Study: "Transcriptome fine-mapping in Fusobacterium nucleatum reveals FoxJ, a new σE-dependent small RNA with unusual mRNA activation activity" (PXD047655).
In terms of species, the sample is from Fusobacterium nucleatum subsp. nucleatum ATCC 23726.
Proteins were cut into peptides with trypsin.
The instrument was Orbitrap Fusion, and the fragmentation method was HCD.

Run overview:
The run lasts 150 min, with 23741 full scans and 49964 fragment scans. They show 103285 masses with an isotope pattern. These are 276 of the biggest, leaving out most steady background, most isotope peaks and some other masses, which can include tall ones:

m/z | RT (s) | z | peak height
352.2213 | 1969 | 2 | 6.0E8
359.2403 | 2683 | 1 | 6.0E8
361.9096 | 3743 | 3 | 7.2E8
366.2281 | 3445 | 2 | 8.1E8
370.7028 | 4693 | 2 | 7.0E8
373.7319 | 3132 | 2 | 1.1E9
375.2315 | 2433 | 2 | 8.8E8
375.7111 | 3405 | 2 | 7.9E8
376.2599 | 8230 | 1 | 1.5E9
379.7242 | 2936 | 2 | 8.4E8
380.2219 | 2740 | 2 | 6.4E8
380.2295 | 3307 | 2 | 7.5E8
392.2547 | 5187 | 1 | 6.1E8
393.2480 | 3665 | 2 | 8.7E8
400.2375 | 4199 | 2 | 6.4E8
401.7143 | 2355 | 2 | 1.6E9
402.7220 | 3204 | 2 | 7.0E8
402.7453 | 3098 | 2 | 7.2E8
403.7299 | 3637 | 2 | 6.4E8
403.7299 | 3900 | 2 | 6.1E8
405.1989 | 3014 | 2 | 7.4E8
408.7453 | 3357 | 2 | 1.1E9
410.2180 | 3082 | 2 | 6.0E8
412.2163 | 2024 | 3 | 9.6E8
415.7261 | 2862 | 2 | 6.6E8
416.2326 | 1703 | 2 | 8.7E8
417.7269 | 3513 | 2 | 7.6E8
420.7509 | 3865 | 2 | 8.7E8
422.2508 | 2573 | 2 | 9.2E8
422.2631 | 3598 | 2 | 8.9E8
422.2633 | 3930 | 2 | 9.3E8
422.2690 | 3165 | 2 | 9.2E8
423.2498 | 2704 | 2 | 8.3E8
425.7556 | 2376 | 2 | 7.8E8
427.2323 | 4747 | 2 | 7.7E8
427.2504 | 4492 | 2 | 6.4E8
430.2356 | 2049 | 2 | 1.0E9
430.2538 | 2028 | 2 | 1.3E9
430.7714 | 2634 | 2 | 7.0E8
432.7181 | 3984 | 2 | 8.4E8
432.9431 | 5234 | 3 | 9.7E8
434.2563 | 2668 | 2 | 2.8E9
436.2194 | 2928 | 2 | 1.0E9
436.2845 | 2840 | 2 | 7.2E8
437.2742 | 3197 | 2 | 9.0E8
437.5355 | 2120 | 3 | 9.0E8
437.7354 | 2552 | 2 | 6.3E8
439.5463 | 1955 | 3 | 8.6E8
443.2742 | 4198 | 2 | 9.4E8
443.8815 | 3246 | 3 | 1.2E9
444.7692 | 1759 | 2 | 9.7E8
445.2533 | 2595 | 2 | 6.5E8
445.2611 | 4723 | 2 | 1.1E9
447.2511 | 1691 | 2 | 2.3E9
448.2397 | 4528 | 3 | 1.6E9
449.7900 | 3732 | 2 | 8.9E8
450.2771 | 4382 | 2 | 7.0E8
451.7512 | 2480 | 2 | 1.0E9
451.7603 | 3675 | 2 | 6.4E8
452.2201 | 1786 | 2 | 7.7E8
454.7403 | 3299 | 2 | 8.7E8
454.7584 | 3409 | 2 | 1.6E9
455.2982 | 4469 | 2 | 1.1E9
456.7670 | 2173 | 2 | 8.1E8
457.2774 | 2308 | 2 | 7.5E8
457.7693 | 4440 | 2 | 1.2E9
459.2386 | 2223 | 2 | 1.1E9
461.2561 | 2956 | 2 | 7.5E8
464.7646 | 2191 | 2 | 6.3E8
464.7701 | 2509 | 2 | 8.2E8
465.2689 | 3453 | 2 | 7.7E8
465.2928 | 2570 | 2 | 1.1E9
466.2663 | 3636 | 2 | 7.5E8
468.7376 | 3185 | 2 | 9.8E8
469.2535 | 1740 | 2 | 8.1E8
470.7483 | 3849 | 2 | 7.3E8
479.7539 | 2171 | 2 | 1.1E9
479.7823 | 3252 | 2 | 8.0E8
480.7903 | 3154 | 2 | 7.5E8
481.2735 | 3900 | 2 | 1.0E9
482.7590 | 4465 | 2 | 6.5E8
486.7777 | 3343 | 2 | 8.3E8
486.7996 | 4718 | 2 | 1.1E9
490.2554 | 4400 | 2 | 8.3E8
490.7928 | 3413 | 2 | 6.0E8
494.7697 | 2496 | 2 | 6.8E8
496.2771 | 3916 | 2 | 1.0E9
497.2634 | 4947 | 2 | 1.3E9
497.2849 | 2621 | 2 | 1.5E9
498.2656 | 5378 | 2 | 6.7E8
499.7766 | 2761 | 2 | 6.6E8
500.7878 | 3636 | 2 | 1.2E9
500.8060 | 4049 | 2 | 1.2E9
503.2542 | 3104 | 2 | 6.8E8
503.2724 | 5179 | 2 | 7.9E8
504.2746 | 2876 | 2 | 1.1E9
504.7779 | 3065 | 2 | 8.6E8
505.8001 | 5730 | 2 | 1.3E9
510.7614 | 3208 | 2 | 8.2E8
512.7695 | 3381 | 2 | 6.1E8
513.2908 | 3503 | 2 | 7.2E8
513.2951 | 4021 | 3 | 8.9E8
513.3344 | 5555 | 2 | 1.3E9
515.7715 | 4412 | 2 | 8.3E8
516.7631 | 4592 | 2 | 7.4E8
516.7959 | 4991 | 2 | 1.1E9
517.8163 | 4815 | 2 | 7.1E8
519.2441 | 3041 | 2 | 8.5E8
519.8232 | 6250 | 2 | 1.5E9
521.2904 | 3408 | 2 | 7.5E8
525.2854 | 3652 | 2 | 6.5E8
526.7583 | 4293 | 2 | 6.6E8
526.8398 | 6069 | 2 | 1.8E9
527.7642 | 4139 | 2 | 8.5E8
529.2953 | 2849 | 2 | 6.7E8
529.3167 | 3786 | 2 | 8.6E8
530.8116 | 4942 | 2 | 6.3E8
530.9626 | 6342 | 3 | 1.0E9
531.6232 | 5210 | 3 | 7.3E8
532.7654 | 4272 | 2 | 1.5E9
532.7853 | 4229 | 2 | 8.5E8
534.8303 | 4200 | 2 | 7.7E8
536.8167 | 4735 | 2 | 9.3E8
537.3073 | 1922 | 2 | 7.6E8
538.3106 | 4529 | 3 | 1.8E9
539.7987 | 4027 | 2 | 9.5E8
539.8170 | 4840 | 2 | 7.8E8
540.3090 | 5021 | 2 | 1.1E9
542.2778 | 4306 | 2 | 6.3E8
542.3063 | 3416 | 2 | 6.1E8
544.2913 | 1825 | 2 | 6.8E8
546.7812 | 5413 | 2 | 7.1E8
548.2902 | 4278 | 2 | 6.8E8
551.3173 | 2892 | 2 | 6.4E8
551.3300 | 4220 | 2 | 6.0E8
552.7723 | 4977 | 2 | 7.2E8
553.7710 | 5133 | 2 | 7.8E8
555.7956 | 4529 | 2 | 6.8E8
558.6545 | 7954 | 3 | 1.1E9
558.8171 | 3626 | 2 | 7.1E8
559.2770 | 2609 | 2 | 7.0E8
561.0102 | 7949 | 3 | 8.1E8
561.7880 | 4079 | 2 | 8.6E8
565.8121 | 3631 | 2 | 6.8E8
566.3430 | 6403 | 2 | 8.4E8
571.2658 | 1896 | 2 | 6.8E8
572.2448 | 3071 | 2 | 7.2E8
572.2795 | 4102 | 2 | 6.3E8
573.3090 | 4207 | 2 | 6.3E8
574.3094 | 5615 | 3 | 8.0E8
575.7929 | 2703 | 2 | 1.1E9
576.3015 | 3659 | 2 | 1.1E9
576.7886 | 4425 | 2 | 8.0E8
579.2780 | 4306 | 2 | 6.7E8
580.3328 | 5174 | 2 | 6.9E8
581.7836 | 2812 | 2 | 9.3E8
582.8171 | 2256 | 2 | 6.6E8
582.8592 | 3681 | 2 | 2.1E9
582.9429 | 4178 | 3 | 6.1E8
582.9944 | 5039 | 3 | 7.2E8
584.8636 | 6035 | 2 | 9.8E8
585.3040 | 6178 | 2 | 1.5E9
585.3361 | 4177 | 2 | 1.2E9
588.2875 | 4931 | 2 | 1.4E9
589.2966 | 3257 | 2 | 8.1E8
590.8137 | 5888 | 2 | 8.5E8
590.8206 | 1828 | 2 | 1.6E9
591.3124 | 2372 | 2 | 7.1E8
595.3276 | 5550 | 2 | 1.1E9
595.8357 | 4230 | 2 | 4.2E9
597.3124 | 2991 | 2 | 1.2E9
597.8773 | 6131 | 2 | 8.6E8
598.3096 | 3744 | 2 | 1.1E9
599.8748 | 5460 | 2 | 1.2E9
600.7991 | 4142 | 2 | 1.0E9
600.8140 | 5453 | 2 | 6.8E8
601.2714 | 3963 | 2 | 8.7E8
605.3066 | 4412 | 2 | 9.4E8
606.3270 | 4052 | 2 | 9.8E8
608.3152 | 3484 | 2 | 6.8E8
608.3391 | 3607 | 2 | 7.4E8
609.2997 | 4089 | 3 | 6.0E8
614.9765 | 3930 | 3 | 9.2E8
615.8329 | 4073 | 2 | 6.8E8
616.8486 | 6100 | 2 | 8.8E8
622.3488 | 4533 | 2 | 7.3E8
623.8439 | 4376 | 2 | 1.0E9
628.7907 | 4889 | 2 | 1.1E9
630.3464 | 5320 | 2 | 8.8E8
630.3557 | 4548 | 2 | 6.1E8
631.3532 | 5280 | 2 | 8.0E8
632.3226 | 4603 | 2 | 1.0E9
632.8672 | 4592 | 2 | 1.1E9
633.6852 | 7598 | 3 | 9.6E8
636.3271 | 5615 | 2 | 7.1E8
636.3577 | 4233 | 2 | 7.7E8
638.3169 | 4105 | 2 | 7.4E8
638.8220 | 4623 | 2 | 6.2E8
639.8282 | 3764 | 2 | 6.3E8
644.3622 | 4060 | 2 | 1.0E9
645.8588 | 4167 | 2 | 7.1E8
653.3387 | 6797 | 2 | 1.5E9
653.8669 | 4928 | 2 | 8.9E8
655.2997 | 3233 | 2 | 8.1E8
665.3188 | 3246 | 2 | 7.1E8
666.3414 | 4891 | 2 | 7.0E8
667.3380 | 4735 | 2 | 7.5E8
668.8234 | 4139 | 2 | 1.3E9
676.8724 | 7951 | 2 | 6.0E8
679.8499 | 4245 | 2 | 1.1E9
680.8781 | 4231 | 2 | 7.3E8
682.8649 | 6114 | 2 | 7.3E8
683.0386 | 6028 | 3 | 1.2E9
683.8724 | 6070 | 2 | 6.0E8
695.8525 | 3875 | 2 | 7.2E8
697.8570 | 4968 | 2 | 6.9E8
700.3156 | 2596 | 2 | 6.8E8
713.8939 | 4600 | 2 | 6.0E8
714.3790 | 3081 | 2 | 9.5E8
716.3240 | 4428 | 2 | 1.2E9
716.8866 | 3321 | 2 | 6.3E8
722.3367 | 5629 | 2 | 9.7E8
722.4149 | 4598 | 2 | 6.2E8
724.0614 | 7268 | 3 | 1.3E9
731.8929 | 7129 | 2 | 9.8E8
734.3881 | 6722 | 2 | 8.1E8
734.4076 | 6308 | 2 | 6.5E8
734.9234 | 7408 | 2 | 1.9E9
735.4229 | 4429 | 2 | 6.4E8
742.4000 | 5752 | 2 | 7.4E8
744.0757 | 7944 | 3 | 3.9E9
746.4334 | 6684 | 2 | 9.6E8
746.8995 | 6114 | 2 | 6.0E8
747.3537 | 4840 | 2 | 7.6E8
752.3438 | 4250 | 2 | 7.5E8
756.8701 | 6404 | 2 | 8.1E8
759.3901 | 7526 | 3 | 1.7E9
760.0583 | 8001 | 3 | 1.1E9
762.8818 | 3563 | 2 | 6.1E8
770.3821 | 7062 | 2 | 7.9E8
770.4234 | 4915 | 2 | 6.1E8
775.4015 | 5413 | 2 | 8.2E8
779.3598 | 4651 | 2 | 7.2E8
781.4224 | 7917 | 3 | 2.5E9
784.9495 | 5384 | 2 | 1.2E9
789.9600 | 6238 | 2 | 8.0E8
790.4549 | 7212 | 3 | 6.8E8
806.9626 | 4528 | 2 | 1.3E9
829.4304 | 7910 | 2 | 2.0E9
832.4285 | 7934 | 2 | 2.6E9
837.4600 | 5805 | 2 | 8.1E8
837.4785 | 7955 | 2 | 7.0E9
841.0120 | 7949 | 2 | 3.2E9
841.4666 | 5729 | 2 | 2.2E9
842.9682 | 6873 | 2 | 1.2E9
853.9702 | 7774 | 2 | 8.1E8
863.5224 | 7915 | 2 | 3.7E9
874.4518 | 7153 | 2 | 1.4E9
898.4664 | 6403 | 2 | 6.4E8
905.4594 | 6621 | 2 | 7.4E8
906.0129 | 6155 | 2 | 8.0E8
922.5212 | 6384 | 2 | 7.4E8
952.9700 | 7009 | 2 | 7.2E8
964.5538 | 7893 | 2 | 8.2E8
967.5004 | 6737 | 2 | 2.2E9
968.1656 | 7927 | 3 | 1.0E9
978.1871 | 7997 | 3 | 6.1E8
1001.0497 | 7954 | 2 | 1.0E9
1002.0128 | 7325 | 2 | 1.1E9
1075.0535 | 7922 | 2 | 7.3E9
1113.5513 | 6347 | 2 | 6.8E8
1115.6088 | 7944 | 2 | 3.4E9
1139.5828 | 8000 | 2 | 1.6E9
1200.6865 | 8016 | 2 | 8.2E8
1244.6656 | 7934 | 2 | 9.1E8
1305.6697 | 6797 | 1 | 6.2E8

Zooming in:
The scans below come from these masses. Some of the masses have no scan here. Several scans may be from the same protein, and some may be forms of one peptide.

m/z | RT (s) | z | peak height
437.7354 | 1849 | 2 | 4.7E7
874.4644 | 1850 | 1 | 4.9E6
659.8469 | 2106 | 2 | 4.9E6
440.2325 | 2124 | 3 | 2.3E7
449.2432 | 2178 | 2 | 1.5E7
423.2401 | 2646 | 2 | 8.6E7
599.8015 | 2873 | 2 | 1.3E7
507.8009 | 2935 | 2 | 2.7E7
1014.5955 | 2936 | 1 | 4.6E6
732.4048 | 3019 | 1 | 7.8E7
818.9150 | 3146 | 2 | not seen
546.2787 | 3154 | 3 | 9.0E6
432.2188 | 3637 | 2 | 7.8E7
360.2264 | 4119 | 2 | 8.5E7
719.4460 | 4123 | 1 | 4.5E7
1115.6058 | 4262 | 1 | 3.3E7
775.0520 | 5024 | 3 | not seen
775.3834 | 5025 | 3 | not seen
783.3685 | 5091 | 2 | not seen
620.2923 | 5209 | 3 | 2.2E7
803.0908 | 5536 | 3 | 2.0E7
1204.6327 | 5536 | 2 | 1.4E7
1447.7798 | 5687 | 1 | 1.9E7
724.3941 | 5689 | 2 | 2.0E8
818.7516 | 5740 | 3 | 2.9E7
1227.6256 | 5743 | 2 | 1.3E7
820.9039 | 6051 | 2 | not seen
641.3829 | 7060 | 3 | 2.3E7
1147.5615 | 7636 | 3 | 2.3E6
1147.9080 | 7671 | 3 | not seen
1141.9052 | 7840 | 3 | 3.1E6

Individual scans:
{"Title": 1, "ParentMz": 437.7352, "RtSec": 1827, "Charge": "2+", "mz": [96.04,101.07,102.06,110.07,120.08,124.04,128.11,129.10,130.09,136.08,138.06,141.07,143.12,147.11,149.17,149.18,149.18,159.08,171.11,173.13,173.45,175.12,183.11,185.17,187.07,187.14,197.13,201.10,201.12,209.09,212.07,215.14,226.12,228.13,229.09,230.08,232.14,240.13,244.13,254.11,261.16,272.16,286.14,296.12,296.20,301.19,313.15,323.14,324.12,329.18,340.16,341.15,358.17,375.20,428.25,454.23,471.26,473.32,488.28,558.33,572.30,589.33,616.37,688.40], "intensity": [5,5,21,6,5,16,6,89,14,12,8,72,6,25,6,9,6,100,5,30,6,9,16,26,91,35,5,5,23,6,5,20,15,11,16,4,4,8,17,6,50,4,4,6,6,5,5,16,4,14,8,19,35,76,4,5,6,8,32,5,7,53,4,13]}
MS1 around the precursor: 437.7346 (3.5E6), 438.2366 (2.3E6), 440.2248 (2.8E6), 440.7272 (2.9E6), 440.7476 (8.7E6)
Peak assignments: y1 147.11; y2 261.16; y3 375.20; y4 488.28; y5 589.33; y6 688.40; b2 187.07; b3 286.14; y1-H2O 129.10; y1-NH3 130.09; y2-NH3 244.13; y3-NH3 358.17; y4-NH3 471.26; y5-NH3 572.30; a2 159.08; internal-VT-CO 173.13; internal-VT-H2O 183.11; internal-TI-CO 187.14; internal-TI-H2O 197.13; internal-NN-CO 201.10; internal-VT 201.12; internal-TI 215.14; internal-IN 228.13; internal-NN 229.09; internal-TIN 329.18; internal-VTIN 428.25; immonium E 102.06
Interpretation: GEVTINNK [99%]
Source protein: Outer membrane autotransporter barrel domain protein (HMPREF0397_1639, D5REK4)

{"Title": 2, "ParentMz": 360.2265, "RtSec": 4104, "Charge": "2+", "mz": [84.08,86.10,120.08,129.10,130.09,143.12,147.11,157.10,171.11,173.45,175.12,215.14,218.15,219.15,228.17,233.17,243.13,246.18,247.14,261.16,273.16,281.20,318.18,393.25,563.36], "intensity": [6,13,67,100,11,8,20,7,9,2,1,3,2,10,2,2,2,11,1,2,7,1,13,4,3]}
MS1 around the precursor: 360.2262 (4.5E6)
Peak assignments: y1 147.11; y2 246.18; y3 393.25; y5 563.36; b2 157.10; y1-NH3 130.09; y2-H2O 228.17; a2 129.10; internal-GL-CO 143.12; internal-GL 171.11; internal-FV-CO 219.15; internal-LF-CO 233.17; internal-FV 247.14; internal-LF 261.16; internal-GLF 318.18; immonium K-NH3 84.08; immonium L/I 86.10; immonium F 120.08
Interpretation: GVGLFVK [95%]
Source protein: Outer membrane autotransporter barrel domain protein (HMPREF0397_1639, D5REK4)

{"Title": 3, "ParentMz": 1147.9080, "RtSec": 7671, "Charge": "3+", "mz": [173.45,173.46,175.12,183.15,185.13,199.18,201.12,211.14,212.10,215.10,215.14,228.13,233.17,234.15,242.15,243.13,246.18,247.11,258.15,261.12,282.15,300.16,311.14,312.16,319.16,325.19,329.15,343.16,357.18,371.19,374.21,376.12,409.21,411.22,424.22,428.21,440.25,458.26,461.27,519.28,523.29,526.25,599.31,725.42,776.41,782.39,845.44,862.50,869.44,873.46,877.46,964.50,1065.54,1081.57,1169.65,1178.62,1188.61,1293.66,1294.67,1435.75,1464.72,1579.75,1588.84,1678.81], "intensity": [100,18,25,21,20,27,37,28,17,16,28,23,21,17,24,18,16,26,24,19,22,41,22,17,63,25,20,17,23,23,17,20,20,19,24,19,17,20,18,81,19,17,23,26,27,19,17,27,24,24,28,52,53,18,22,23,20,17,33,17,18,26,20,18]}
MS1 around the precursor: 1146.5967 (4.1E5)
Peak assignments: y3 319.16; y5 519.28; y8 776.41; y9 877.46; y10 964.50; y11 1065.54; y12 1178.62; y13 1293.66; y15 1464.72; y16 1579.75; y17 1678.81; a2 199.18; internal-AIG 242.15; internal-TVG 258.15; internal-DAI 300.16; internal-NDL 343.16; internal-DAIG 357.18; internal-VGVD 371.19; y13 M+1 1294.67
Interpretation: LINNM(ox)NVTVGVDAIGAYVDGNDLTSTGTVTVGDK as its M+2 isotope [80%]
Source protein: Outer membrane autotransporter barrel domain protein (HMPREF0397_1639, D5REK4), if the peptide is right

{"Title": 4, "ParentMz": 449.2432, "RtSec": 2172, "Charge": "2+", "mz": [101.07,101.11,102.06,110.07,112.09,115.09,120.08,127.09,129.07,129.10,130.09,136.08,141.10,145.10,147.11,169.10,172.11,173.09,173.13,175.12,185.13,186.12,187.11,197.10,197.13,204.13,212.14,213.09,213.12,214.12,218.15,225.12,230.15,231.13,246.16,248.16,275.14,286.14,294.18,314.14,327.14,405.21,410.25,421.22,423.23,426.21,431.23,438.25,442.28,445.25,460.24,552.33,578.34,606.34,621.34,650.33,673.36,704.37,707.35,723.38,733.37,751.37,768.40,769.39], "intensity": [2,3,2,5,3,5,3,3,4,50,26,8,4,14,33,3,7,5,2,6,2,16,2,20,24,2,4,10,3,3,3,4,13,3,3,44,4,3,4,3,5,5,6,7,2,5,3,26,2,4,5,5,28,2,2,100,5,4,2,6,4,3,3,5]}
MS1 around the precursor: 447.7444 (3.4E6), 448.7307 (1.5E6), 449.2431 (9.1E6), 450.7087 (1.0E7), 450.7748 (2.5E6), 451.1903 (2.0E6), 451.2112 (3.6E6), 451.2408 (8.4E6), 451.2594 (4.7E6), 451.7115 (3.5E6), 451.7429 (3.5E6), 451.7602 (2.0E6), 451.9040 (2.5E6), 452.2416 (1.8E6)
Peak assignments: y1 147.11; y2 248.16; y4 460.24; y6 673.36; b2 225.12; b4 438.25; b6 650.33; b7 751.37; y1-H2O 129.10; y1-NH3 130.09; y2-H2O 230.15; y2-NH3 231.13; b4-NH3 421.22; b7-H2O 733.37; a2 197.13; a4 410.25; a7 723.38; internal-PD 213.09; internal-PDT 314.14; internal-GRPD 426.21; immonium Q 101.07; immonium K 101.11; immonium R-NH3 112.09
Interpretation: (pyro)-QIGRPDTK [99%]
Source protein: Outer membrane autotransporter barrel domain protein (HMPREF0397_1639, D5REK4)

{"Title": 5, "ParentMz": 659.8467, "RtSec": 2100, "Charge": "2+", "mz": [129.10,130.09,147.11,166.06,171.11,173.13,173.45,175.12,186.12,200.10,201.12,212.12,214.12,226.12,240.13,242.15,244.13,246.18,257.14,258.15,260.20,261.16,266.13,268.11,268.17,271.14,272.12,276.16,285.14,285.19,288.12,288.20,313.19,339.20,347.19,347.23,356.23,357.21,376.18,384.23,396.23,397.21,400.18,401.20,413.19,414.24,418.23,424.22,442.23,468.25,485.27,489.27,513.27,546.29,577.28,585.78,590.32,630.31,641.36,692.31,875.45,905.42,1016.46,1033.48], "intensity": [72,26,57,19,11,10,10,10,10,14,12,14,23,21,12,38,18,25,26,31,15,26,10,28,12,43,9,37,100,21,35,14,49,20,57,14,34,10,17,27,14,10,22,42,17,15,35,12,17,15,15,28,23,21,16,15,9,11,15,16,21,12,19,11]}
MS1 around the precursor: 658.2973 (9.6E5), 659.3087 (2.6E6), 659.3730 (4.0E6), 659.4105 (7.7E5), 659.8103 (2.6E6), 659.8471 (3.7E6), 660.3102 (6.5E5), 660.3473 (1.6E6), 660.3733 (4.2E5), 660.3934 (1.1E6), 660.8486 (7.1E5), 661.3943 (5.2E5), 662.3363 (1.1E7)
Peak assignments: y1 147.11; y2 261.16; y3 376.18; y4 489.27; y5 590.32; y8 875.45; b2 201.12; b6 630.31; y1-H2O 129.10; y1-NH3 130.09; y2-NH3 244.13; y7-NH3^2 401.20; a2 173.13
Interpretation: VTDKGEVTIN(deam)NK [80%]; alternatively VTDKGEVTINN(deam)K [20%]
Source protein: Outer membrane autotransporter barrel domain protein (HMPREF0397_1639, D5REK4)

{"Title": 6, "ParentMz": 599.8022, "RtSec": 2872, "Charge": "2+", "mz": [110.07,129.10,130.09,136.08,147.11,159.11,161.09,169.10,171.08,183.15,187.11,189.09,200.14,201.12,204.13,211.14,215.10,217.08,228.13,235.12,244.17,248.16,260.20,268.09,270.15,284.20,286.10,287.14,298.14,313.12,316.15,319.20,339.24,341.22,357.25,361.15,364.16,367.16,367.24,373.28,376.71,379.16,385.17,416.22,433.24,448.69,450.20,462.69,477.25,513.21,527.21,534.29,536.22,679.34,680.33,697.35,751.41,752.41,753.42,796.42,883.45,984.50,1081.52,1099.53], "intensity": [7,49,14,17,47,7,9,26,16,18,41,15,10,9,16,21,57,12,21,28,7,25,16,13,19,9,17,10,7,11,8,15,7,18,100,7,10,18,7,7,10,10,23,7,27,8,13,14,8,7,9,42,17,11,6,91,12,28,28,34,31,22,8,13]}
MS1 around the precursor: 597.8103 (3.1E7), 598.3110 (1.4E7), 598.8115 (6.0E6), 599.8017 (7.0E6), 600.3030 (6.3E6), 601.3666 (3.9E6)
Peak assignments: y1 147.11; y2 248.16; y3 319.20; y4 433.24; y5 534.29; y6 697.35; y7 796.42; y8 883.45; y9 984.50; y10 1099.53; b2 215.10; b3 316.15; y1-H2O 129.10; y1-NH3 130.09; y4-NH3 416.22; y6-H2O 679.34; y6-NH3 680.33; y10-H2O 1081.52; b3-H2O 298.14; b4-H2O 385.17; a2 187.11; internal-TS-CO 161.09; internal-TS-H2O 171.08; internal-TS 189.09; internal-DT 217.08; internal-TNA 287.14; internal-YTN-H2O 361.15; internal-YTN 379.16; internal-YTNA 450.20; immonium Y 136.08
Interpretation: VDTSVYTNATK [99%]
Source protein: Outer membrane autotransporter barrel domain protein (HMPREF0397_1639, D5REK4)

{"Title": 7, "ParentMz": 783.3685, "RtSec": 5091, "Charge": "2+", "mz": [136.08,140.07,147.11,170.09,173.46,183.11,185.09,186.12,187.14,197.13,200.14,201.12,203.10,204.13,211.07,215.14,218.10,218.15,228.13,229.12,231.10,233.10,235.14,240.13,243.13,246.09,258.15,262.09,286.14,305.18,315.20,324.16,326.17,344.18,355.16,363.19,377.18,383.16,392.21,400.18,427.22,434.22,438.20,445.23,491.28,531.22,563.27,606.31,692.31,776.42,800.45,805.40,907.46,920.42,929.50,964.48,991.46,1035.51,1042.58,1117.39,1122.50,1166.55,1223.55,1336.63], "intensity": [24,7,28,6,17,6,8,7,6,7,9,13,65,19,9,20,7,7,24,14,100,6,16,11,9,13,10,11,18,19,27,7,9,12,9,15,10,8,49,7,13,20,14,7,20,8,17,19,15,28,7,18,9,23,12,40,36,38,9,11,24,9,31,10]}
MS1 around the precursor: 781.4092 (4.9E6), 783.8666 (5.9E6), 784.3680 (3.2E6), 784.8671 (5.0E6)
Peak assignments: y1 147.11; y2 204.13; y3 305.18; y4 392.21; y5 491.28; y6 606.31; y8 776.42; y9 907.46; y10 964.48; y11 1035.51; y12 1166.55; b3 286.14; b4 400.18; b5 531.22; y2-H2O 186.12; y9-H2O^2 445.23; b4-NH3 383.16; a3 258.15; internal-GMG 246.09
Interpretation: GDLNMAGMGLDVSTGK [99%]
Source protein: Outer membrane autotransporter barrel domain protein (HMPREF0397_1639, D5REK4)
Probable co-eluting peptide: TEITMADLEEASEK, charge 2, m/z 783.86; its peaks: b2 231.10; b3 344.18; y3 363.19; y4 434.22; y5 563.27; y6 692.31; y7 805.40; y8 920.42; y9 991.46; y10 1122.50; y11 1223.55; y12 1336.63

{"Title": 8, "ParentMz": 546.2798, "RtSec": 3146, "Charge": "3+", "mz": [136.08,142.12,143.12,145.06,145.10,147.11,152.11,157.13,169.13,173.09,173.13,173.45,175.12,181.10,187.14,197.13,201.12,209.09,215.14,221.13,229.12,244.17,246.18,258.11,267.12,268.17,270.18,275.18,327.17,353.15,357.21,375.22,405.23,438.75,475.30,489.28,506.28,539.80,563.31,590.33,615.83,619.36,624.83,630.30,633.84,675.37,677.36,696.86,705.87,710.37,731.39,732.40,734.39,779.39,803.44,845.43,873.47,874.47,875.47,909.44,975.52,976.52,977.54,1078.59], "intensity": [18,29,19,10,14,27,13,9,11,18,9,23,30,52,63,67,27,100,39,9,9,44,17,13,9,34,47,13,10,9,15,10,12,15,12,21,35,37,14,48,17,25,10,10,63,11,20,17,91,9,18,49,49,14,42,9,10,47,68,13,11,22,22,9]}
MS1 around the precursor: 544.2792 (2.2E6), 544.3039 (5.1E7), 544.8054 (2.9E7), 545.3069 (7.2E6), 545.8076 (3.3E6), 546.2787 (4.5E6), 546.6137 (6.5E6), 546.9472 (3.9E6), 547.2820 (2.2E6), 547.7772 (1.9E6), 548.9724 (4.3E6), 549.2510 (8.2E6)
Peak assignments: y1 175.12; y3 405.23; y4 506.28; y5 619.36; y6 734.39; y7^2 438.75; y8^2 489.28; y9 1078.59; y9^2 539.80; y10^2 590.33; y11^2 633.84; y12^2 677.36; y13^2 705.87; y11-H2O^2 624.83; y13-H2O^2 696.86; b2-H2O 209.09; b4-H2O 353.15
Interpretation: EPGSSTTTK(me)DITMVR [90%]
Source protein: Outer membrane autotransporter barrel domain protein (HMPREF0397_1639, D5REK4)

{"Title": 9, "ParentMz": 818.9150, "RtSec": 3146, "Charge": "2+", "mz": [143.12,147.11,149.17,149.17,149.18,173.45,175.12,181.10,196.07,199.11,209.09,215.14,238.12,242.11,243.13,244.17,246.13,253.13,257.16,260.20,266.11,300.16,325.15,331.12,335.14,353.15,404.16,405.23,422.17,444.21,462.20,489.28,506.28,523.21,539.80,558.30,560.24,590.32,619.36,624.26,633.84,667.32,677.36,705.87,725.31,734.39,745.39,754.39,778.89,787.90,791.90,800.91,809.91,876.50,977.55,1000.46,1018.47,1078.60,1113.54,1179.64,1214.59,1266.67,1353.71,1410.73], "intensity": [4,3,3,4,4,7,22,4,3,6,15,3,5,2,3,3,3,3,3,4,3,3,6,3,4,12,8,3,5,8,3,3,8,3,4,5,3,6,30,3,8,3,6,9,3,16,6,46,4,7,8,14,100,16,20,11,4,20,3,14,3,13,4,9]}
Same neutral mass as scan 8, in a different charge state and at about the same time. Recurring here: scan 8's y6, y8^2, y9, y9^2, y10^2, y11^2, y12^2 and y13^2.
Peak assignments: y1 175.12; y3 405.23; y4 506.28; y5 619.36; y6 734.39; y7 876.50; y8 977.55; y8^2 489.28; y9 1078.60; y9^2 539.80; y10 1179.64; y10^2 590.32; y11 1266.67; y11^2 633.84; y12 1353.71; y12^2 677.36; y13 1410.73; y13^2 705.87; y14^2 754.39; b10 1018.47; y2-NH3 257.16; y14-H2O^2 745.39; b2-H2O 209.09; b3-H2O 266.11; b4-H2O 353.15; b10-H2O 1000.46; b11-H2O 1113.54; b12-H2O 1214.59; a2 199.11; parent-H2O^2 809.91; internal-IT 215.14; internal-PGS 242.11; internal-TK(me) 244.17
Interpretation: EPGSSTTTK(me)DITMVR [90%]
Source protein: Outer membrane autotransporter barrel domain protein (HMPREF0397_1639, D5REK4)

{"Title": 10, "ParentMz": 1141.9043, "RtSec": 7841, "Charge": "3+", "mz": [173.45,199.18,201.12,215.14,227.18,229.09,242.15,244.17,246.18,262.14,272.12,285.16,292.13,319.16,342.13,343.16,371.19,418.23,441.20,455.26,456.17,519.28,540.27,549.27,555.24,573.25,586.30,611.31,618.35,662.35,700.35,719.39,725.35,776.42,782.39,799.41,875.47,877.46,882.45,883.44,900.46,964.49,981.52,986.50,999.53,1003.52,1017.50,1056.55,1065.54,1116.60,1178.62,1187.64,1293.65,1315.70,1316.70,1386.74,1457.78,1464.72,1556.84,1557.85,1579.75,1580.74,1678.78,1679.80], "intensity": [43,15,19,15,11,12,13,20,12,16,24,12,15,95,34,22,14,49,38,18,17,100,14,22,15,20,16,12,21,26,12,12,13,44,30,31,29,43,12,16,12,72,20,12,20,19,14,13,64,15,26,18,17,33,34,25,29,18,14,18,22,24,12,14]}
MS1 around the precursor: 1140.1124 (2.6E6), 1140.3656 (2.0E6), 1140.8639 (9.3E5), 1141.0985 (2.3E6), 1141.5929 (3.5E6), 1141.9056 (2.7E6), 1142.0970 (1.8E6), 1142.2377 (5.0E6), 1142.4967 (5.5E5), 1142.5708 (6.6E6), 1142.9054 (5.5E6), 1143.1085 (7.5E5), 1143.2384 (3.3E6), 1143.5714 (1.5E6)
Peak assignments: y2 262.14; y3 319.16; y4 418.23; y5 519.28; y6 618.35; y7 719.39; y8 776.42; y9 877.46; y10 964.49; y11 1065.54; y12 1178.62; y13 1293.65; y15 1464.72; y16 1579.75; b2 227.18; b4 455.26; b5 586.30; b6 700.35; b7 799.41; b8 900.46; b9 999.53; b10 1056.55; b7-NH3 782.39; b8-H2O 882.45; b8-NH3 883.44; b9-H2O 981.52; a2 199.18; internal-VT 201.12; internal-LT 215.14; internal-NN 229.09; internal-AIG 242.15; internal-GVD 272.12; internal-GAY 292.13; internal-NDL 343.16; internal-VGVD 371.19; y16 M+1 1580.74
Interpretation: LINNMNVTVGVDAIGAYVDGNDLTSTGTVTVGDK [99%]
Source protein: Outer membrane autotransporter barrel domain protein (HMPREF0397_1639, D5REK4)

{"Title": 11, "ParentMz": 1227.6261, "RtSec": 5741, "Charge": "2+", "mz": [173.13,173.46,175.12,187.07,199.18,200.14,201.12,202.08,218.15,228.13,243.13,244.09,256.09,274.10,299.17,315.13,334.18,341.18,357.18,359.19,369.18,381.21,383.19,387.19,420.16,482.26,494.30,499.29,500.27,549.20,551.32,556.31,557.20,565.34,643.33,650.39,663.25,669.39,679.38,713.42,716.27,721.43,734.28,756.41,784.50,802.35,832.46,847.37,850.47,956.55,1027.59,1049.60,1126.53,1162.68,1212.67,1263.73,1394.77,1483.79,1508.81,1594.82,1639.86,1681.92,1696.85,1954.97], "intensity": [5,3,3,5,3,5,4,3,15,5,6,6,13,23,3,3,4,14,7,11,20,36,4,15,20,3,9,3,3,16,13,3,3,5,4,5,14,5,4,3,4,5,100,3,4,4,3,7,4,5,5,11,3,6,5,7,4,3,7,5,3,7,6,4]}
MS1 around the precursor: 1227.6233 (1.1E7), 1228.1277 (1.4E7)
Peak assignments: y2 218.15; y3 381.21; y4 494.30; y5 551.32; y6 650.39; y7 721.43; y8 850.47; y10 1049.60; y11 1162.68; y12 1263.73; y13 1394.77; y14 1508.81; y15 1639.86; y18 1954.97; b2 187.07; b3 274.10; b4 387.19; b5 500.27; y2-H2O 200.14; y2-NH3 201.12; y8-H2O 832.46; b3-H2O 256.09; b4-H2O 369.18; b5-H2O 482.26; a4 359.19; internal-NS 202.08; internal-IN 228.13; internal-GIY 334.18; internal-EAVG 357.18
Interpretation: ADSIINSNMNMTLGK(me)EAVGIYAK [90%]
Source protein: Outer membrane autotransporter barrel domain protein (HMPREF0397_1639, D5REK4)

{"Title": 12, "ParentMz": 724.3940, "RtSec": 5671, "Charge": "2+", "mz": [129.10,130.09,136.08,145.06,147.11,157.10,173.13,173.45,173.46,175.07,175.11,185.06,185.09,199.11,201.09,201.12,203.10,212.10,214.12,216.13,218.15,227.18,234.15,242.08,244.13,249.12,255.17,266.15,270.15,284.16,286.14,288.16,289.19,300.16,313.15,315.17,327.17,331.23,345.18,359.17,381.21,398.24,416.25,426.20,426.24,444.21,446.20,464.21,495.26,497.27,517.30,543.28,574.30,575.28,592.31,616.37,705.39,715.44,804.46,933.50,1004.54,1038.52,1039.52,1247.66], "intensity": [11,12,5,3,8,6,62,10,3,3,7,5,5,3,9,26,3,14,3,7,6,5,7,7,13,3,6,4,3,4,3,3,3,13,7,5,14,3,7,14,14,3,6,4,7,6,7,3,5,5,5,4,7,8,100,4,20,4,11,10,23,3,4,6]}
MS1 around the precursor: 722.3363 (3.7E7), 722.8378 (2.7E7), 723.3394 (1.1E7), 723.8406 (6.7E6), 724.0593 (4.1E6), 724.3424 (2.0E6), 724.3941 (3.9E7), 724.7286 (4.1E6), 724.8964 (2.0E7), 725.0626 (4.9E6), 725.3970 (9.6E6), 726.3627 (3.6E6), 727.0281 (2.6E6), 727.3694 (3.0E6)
Peak assignments: y1 147.11; y2 234.15; y3 381.21; y4 495.26; y5 592.31; y6 705.39; y7 804.46; y8 933.50; y9 1004.54; y12 1247.66; b2 201.12; b3 288.16; b4 345.18; y1-H2O 129.10; y1-NH3 130.09; y2-H2O 216.13; y5-H2O 574.30; y5-NH3 575.28; b3-H2O 270.15; b4-H2O 327.17; b5-H2O 426.24; b6-H2O 497.27; a2 173.13; internal-SG 145.06; internal-GV 157.10; internal-AE 201.09; internal-PN 212.10; internal-SGV 244.13; internal-VAE 300.16; internal-SGVA 315.17; internal-PNF 359.17; internal-PNFS 446.20
Interpretation: SISGVAEVLPNFSK [99%]
Source protein: Outer membrane autotransporter barrel domain protein (HMPREF0397_1639, D5REK4)

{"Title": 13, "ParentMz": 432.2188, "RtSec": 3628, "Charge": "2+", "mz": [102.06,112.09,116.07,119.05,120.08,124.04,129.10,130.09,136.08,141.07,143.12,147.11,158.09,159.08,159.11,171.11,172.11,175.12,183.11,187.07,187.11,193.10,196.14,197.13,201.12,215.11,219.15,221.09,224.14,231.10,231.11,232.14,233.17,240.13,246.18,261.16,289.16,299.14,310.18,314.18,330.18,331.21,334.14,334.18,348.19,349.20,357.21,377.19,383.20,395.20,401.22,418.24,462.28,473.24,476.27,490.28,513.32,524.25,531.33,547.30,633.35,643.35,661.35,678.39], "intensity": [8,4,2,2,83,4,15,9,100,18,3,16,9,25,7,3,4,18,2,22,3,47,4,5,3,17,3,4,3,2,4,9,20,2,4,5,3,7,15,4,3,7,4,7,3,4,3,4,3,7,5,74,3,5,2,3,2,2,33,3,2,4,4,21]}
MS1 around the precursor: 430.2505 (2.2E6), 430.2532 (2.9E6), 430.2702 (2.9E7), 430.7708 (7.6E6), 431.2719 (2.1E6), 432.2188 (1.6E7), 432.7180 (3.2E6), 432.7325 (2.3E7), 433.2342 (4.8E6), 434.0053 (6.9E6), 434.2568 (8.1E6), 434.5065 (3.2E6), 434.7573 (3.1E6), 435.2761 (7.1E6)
Peak assignments: y1 147.11; y2 310.18; y3 473.24; y5 643.35; b2 221.09; y1-H2O 129.10; y1-NH3 130.09; a2 193.10; internal-YGL 334.18; immonium Y 136.08
Interpretation: GYGLYYK [45%]; alternatively GYGIYYK [45%]
Source protein: Outer membrane autotransporter barrel domain protein (HMPREF0397_1639, D5REK4)

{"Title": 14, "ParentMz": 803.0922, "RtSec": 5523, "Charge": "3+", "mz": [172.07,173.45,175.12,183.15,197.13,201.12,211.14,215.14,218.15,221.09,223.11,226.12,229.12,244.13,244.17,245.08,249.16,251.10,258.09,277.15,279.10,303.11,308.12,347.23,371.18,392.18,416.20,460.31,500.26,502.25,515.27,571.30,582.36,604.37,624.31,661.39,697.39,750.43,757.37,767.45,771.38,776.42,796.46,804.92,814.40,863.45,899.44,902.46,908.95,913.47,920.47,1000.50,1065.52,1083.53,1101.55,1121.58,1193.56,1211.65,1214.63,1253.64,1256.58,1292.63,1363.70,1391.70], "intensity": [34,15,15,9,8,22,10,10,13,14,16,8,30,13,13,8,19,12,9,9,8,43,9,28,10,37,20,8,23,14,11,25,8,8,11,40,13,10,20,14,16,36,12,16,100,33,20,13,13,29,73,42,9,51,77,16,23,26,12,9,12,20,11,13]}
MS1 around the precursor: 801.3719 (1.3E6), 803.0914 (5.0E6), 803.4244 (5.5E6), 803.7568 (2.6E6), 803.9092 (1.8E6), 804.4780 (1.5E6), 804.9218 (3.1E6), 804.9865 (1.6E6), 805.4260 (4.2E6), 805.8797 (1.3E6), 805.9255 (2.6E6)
Peak assignments: y3 347.23; y4 460.31; y6 604.37; y7 661.39; y8 776.42; y9 863.45; y10 920.47; y11 1083.53; y13 1253.64; b2 172.07; b3 303.11; b4 416.20; b5 515.27; b12 1211.65; b18^2 902.46; y11-H2O 1065.52; internal-SVG-H2O 226.12; internal-SVG 244.13; internal-YGS 308.12
Interpretation: GNMLVDKPLSVGIYGSN(deam)GGSITVK [99%]
Source protein: Outer membrane autotransporter barrel domain protein (HMPREF0397_1639, D5REK4)

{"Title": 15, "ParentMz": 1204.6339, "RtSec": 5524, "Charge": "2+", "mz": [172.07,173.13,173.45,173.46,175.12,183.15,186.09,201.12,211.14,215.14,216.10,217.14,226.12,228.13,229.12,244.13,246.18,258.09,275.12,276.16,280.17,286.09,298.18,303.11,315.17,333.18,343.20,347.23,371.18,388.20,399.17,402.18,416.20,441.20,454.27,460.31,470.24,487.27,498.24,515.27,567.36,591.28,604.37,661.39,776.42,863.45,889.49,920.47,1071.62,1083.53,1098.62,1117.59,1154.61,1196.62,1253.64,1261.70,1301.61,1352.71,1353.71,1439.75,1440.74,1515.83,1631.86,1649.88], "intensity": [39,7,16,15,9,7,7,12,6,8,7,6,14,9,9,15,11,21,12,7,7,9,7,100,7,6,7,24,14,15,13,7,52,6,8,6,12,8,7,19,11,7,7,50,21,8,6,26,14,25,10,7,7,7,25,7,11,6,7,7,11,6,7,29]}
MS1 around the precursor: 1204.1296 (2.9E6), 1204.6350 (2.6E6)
Peak assignments: y2 246.18; y3 347.23; y4 460.31; y6 604.37; y7 661.39; y8 776.42; y9 863.45; y10 920.47; y11 1083.53; y12 1196.62; y13 1253.64; y14 1352.71; y15 1439.75; y17 1649.88; y18^2 889.49; b2 172.07; b3 303.11; b4 416.20; b5 515.27; b16 1631.86; b3-NH3 286.09; b4-NH3 399.17; b5-NH3 498.24; a3 275.12; a4 388.20; a5 487.27; internal-LS-CO 173.13; internal-PL-CO 183.15; internal-LS 201.12; internal-PL 211.14; internal-IT 215.14; internal-DK 244.13; internal-PLS-H2O 280.17; internal-PLS 298.18; internal-GGSI 315.17; internal-VDK 343.20; internal-DKPL 454.27; y14 M+1 1353.71
Interpretation: GNMLVDKPLSVGIYGSN(deam)GGSITVK as its M+1 isotope [90%]
Source protein: Outer membrane autotransporter barrel domain protein (HMPREF0397_1639, D5REK4)

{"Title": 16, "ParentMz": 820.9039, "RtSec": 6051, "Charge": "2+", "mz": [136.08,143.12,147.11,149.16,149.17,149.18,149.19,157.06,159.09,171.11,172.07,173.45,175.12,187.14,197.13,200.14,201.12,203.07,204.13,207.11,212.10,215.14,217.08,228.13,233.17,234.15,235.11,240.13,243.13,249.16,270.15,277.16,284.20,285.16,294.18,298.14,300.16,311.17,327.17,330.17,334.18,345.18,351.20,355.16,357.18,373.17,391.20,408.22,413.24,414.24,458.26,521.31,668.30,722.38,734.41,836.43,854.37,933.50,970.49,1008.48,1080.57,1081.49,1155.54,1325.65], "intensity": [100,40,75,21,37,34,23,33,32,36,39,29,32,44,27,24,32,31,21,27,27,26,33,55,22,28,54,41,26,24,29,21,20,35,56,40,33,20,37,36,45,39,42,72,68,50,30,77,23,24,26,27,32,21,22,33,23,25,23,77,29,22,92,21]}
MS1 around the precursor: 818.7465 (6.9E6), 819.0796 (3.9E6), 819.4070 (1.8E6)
Peak assignments: y1 147.11; y2 294.18; y3 408.22; y4 521.31; y6 722.38; y7 836.43; y9 1008.48; y10 1155.54; y12 1325.65; b2 203.07; b4 373.17; y2-NH3 277.16; y3-NH3 391.20; b3-H2O 298.14; b4-H2O 355.16; a4 345.18; internal-IGI 284.20
Interpretation: N(deam)SIGIFGDNSNINFK [98%]
Source protein: Outer membrane autotransporter barrel domain protein (HMPREF0397_1639, D5REK4)

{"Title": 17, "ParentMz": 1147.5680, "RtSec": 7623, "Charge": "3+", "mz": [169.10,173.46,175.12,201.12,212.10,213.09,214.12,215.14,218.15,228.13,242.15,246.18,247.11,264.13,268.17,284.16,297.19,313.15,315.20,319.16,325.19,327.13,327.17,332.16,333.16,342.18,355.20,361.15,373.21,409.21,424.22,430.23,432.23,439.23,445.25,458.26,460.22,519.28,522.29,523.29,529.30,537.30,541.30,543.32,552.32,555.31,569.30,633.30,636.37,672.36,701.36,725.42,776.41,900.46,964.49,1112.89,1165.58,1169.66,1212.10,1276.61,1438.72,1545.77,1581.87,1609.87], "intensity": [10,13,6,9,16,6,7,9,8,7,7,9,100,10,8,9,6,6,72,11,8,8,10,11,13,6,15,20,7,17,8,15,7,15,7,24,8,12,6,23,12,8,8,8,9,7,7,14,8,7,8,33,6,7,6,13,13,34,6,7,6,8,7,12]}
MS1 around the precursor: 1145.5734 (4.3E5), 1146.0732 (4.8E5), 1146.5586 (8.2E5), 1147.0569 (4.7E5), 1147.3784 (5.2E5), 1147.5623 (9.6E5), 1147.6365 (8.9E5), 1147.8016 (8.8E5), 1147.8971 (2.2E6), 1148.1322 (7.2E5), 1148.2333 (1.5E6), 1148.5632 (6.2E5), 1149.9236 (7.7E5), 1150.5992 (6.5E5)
Peak assignments: y3 319.16; y5 519.28; y8 776.41; y9^2 439.23; y10 964.49; y9-H2O^2 430.23; y13-NH3 1276.61
Interpretation: LINNM(ox)NVTVGVDAIGAYVDGNDLTSTGTVTVGDK as its M+1 isotope [35%]; alternatively LINNM(ox)N(deam)VTVGVDAIGAYVDGNDLTSTGTVTVGDK [5%]; alternatively LINNM(ox)NVTVGVDAIGAYVDGN(deam)DLTSTGTVTVGDK [5%]; alternatively LIN(deam)NM(ox)NVTVGVDAIGAYVDGNDLTSTGTVTVGDK [5%]
Source protein: Outer membrane autotransporter barrel domain protein (HMPREF0397_1639, D5REK4), if the peptide is right

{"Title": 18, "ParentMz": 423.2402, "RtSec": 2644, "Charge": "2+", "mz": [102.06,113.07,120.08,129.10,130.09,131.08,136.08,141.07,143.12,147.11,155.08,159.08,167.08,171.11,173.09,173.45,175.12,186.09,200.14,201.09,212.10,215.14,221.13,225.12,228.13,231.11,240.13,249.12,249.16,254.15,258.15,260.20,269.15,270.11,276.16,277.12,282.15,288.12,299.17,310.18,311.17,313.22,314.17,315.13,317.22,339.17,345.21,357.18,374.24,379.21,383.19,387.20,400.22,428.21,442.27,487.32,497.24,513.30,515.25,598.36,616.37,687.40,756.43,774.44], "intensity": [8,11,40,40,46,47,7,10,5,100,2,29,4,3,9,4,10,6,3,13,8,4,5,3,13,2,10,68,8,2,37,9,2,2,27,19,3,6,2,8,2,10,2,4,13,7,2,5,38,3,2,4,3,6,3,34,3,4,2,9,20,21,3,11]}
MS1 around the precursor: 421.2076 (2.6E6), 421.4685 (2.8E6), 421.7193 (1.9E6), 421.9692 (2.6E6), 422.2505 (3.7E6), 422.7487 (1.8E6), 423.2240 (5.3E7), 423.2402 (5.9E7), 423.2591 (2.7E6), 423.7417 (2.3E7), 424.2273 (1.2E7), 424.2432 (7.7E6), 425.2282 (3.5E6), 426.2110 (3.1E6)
Peak assignments: y1 147.11; y2 260.20; y3 317.22; y4 374.24; y5 487.32; y6 616.37; y7 687.40; y8 774.44; b2 159.08; y1-H2O 129.10; y1-NH3 130.09; y6-H2O 598.36; y8-H2O 756.43; y8-NH3^2 379.21; b2-H2O 141.07; b3-H2O 212.10; a2 131.08; internal-LG-CO 143.12; internal-LG 171.11; internal-AE-CO 173.09; internal-AE 201.09; internal-LGG 228.13; internal-SAE-H2O 270.11; internal-SAE 288.12; internal-AEL 314.17; internal-ELGG 357.18; immonium E 102.06
Interpretation: ASAELGGIK [99%]
Source protein: Outer membrane autotransporter barrel domain protein (HMPREF0397_1639, D5REK4)

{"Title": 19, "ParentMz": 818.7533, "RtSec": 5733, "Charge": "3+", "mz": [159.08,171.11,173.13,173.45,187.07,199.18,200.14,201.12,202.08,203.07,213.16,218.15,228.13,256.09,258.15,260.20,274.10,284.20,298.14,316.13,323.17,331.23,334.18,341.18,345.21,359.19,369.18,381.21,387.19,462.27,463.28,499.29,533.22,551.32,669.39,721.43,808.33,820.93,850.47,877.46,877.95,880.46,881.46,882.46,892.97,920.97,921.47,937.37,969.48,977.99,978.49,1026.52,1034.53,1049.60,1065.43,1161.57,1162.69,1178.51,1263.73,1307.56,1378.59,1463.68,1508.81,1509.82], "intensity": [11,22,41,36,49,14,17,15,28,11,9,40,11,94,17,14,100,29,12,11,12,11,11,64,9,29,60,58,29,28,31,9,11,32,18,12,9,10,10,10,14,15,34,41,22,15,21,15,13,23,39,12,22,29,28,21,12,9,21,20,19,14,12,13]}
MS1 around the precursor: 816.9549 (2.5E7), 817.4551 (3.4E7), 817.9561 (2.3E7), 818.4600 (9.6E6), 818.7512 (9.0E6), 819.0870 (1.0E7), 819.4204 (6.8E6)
The same neutral mass as scan 11, at another charge and at about the same time. Shared peaks include scan 11's y3, y5, y7, y8, y10, y11, y12 and y14.
Peak assignments: y2 218.15; y3 381.21; y5 551.32; y7 721.43; y8 850.47; y10 1049.60; y11 1162.69; y12 1263.73; y14 1508.81; y16^2 877.46; y17^2 920.97; y18^2 977.99; y19^2 1034.53; b2 187.07; b3 274.10; b4 387.19; y2-H2O 200.14; y2-NH3 201.12; y18-NH3^2 969.48; b3-H2O 256.09; b4-H2O 369.18; a2 159.08; a4 359.19; internal-LG 171.11; internal-NS 202.08; internal-DS 203.07; internal-IN 228.13; internal-NSN 316.13; internal-GIY 334.18; y16^2 M+1 877.95; y17^2 M+1 921.47; y18^2 M+1 978.49; y14 M+1 1509.82
Interpretation: ADSIINSNMNMTLGK(me)EAVGIYAK [85%]
Source protein: Outer membrane autotransporter barrel domain protein (HMPREF0397_1639, D5REK4)

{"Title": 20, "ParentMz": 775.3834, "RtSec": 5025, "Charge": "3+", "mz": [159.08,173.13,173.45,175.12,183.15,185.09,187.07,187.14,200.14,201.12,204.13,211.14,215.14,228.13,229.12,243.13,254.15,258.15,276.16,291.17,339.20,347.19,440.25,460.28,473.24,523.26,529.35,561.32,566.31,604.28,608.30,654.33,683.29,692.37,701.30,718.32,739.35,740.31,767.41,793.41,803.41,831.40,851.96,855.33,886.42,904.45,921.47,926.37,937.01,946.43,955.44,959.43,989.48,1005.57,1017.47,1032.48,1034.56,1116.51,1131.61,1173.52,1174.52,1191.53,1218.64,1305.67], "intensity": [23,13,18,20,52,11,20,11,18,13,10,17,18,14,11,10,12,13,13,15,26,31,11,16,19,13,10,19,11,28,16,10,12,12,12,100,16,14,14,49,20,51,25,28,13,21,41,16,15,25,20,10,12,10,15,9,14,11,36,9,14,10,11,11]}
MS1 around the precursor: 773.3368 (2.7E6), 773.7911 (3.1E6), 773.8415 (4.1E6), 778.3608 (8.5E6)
Peak assignments: y2 276.16; y3 347.19; y4 460.28; y5 561.32; y6 692.37; y7 793.41; y8 921.47; y9 1034.56; y10 1131.61; y10^2 566.31; y11 1218.64; y12 1305.67; y2-H2O 258.15; y8-NH3 904.45; b12-H2O 1174.52; internal-PIQ 339.20; internal-PIQT 440.25
Interpretation: DGKGTM(ox)NINASSPIQTMTIAEK as its M+1 isotope [99%]
Source protein: Outer membrane autotransporter barrel domain protein (HMPREF0397_1639, D5REK4)

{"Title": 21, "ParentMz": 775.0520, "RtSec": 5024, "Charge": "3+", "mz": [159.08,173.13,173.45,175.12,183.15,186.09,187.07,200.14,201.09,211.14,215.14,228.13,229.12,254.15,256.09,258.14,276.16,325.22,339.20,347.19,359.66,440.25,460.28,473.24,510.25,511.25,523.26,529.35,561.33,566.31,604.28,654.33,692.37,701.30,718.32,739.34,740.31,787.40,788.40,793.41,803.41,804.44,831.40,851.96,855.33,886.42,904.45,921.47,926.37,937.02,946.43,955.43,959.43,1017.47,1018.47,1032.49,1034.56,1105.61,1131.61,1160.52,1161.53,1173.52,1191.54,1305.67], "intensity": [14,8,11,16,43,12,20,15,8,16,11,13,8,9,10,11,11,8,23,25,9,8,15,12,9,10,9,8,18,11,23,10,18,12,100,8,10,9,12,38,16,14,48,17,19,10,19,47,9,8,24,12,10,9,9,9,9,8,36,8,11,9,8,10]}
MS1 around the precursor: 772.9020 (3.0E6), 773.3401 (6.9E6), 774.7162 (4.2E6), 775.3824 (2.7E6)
Peak assignments: y2 276.16; y3 347.19; y4 460.28; y5 561.33; y6 692.37; y7 793.41; y8 921.47; y9 1034.56; y10 1131.61; y10^2 566.31; y12 1305.67; b10 1018.47; y2-H2O 258.14; y8-NH3 904.45; internal-PIQ 339.20; internal-PIQT 440.25
Interpretation: DGKGTM(ox)NINASSPIQTMTIAEK [90%]
Source protein: Outer membrane autotransporter barrel domain protein (HMPREF0397_1639, D5REK4)

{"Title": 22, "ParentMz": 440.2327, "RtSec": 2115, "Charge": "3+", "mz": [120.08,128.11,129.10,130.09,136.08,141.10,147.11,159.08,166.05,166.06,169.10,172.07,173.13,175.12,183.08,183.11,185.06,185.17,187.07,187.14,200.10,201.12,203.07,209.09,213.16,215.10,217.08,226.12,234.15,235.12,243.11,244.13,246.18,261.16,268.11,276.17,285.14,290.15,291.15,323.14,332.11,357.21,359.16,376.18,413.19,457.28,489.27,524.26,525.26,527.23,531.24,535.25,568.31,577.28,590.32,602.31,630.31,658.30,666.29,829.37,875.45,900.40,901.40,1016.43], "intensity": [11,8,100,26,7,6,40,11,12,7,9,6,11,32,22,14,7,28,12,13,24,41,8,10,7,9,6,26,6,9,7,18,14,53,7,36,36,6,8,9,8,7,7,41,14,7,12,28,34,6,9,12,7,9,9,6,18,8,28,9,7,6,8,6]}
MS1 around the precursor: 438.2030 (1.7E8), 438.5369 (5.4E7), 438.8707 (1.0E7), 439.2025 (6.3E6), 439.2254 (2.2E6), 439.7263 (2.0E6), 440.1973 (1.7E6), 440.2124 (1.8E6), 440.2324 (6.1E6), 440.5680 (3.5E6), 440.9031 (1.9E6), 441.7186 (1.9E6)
Peak assignments: y1 147.11; y2 261.16; y3 376.18; y4 489.27; y5 590.32; y8 875.45; b2 201.12; b6 630.31; y1-H2O 129.10; y1-NH3 130.09; y2-NH3 244.13; y3-NH3 359.16; b2-H2O 183.11; a2 173.13; a6 602.31
Interpretation: VTDKGEVTIN(deam)NK [95%]
Source protein: Outer membrane autotransporter barrel domain protein (HMPREF0397_1639, D5REK4)

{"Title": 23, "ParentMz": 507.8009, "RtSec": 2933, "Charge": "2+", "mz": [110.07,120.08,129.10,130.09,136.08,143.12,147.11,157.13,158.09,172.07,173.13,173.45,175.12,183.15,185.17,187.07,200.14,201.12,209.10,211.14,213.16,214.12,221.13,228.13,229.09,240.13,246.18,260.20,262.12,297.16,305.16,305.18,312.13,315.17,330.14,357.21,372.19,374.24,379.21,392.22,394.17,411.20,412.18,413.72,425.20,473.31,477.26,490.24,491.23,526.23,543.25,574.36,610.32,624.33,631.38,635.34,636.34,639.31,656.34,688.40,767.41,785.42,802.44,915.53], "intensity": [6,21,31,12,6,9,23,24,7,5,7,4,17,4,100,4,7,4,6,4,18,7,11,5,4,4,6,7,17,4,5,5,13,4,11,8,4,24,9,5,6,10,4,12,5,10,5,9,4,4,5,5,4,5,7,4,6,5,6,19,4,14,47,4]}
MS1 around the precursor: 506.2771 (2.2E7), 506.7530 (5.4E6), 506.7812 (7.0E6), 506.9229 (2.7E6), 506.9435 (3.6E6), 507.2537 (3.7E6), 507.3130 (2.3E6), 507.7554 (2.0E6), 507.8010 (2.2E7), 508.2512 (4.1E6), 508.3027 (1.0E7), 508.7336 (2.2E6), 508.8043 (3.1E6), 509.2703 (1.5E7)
Peak assignments: y1 147.11; y2 260.20; y3 374.24; y4 473.31; y5 574.36; y6 631.38; y7 688.40; y8 802.44; y9 915.53; b2 213.16; y1-H2O 129.10; y1-NH3 130.09; y3-NH3 357.21; y8-NH3 785.42; a2 185.17; internal-NG 172.07; internal-TV-CO 173.13; internal-IN-CO 200.14; internal-TV 201.12; internal-VN 214.12; internal-IN 228.13; internal-NGG 229.09; internal-TVN-H2O 297.16; internal-TVN 315.17; internal-NGGT 330.14; internal-GTVN 372.19
Interpretation: VINGGTVNIK [98%]
Source protein: Outer membrane autotransporter barrel domain protein (HMPREF0397_1639, D5REK4)

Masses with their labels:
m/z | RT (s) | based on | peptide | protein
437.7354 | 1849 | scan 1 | GEVTINNK | Outer membrane autotransporter barrel domain protein (D5REK4)
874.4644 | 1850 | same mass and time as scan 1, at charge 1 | GEVTINNK | Outer membrane autotransporter barrel domain protein (D5REK4)
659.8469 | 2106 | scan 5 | VTDKGEVTIN(deam)NK (site uncertain) | Outer membrane autotransporter barrel domain protein (D5REK4)
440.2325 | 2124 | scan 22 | VTDKGEVTIN(deam)NK | Outer membrane autotransporter barrel domain protein (D5REK4)
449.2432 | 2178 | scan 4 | (pyro)-QIGRPDTK | Outer membrane autotransporter barrel domain protein (D5REK4)
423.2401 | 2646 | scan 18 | ASAELGGIK | Outer membrane autotransporter barrel domain protein (D5REK4)
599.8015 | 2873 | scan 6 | VDTSVYTNATK | Outer membrane autotransporter barrel domain protein (D5REK4)
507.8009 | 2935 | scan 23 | VINGGTVNIK | Outer membrane autotransporter barrel domain protein (D5REK4)
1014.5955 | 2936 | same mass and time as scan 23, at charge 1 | VINGGTVNIK | Outer membrane autotransporter barrel domain protein (D5REK4)
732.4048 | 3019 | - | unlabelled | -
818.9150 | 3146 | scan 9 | EPGSSTTTK(me)DITMVR | Outer membrane autotransporter barrel domain protein (D5REK4)
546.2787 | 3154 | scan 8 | EPGSSTTTK(me)DITMVR | Outer membrane autotransporter barrel domain protein (D5REK4)
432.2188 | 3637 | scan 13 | GYGLYYK (I or L uncertain) | Outer membrane autotransporter barrel domain protein (D5REK4)
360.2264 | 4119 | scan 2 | GVGLFVK | Outer membrane autotransporter barrel domain protein (D5REK4)
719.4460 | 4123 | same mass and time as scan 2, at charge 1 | GVGLFVK | Outer membrane autotransporter barrel domain protein (D5REK4)
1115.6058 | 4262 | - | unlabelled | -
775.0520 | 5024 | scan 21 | DGKGTM(ox)NINASSPIQTMTIAEK | Outer membrane autotransporter barrel domain protein (D5REK4)
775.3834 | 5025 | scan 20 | DGKGTM(ox)NINASSPIQTMTIAEK as its M+1 isotope | Outer membrane autotransporter barrel domain protein (D5REK4)
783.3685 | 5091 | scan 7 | GDLNMAGMGLDVSTGK | Outer membrane autotransporter barrel domain protein (D5REK4)
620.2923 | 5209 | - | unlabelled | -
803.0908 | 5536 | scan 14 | GNMLVDKPLSVGIYGSN(deam)GGSITVK | Outer membrane autotransporter barrel domain protein (D5REK4)
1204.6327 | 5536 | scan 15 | GNMLVDKPLSVGIYGSN(deam)GGSITVK as its M+1 isotope | Outer membrane autotransporter barrel domain protein (D5REK4)
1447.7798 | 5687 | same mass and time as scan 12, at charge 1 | SISGVAEVLPNFSK | Outer membrane autotransporter barrel domain protein (D5REK4)
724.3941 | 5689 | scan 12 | SISGVAEVLPNFSK | Outer membrane autotransporter barrel domain protein (D5REK4)
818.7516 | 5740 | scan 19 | ADSIINSNMNMTLGK(me)EAVGIYAK | Outer membrane autotransporter barrel domain protein (D5REK4)
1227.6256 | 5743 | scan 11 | ADSIINSNMNMTLGK(me)EAVGIYAK | Outer membrane autotransporter barrel domain protein (D5REK4)
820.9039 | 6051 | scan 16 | N(deam)SIGIFGDNSNINFK | Outer membrane autotransporter barrel domain protein (D5REK4)
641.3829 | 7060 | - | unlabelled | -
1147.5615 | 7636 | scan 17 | LINNM(ox)NVTVGVDAIGAYVDGNDLTSTGTVTVGDK as its M+1 isotope (only a guess) | Outer membrane autotransporter barrel domain protein (D5REK4), if the peptide is right
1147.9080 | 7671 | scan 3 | LINNM(ox)NVTVGVDAIGAYVDGNDLTSTGTVTVGDK as its M+2 isotope (uncertain) | Outer membrane autotransporter barrel domain protein (D5REK4), if the peptide is right
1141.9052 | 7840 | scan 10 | LINNMNVTVGVDAIGAYVDGNDLTSTGTVTVGDK | Outer membrane autotransporter barrel domain protein (D5REK4)

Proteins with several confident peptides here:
- Scans 1, 2, 4, 5, 6, 7, 8, 9, 10, 11, 12, 13, 14, 15, 16, 18, 19, 20, 21, 22 and 23: 16 peptides of Outer membrane autotransporter barrel domain protein (HMPREF0397_1639, D5REK4). These scans cover residues 2626-2666, 2738-2766, 2771-2793, 2823-2861, 2898-2908, 2959-3013, 3020-3033 and 3072-3086 of its 3461 residues. Scans 3 and 17 may belong here too.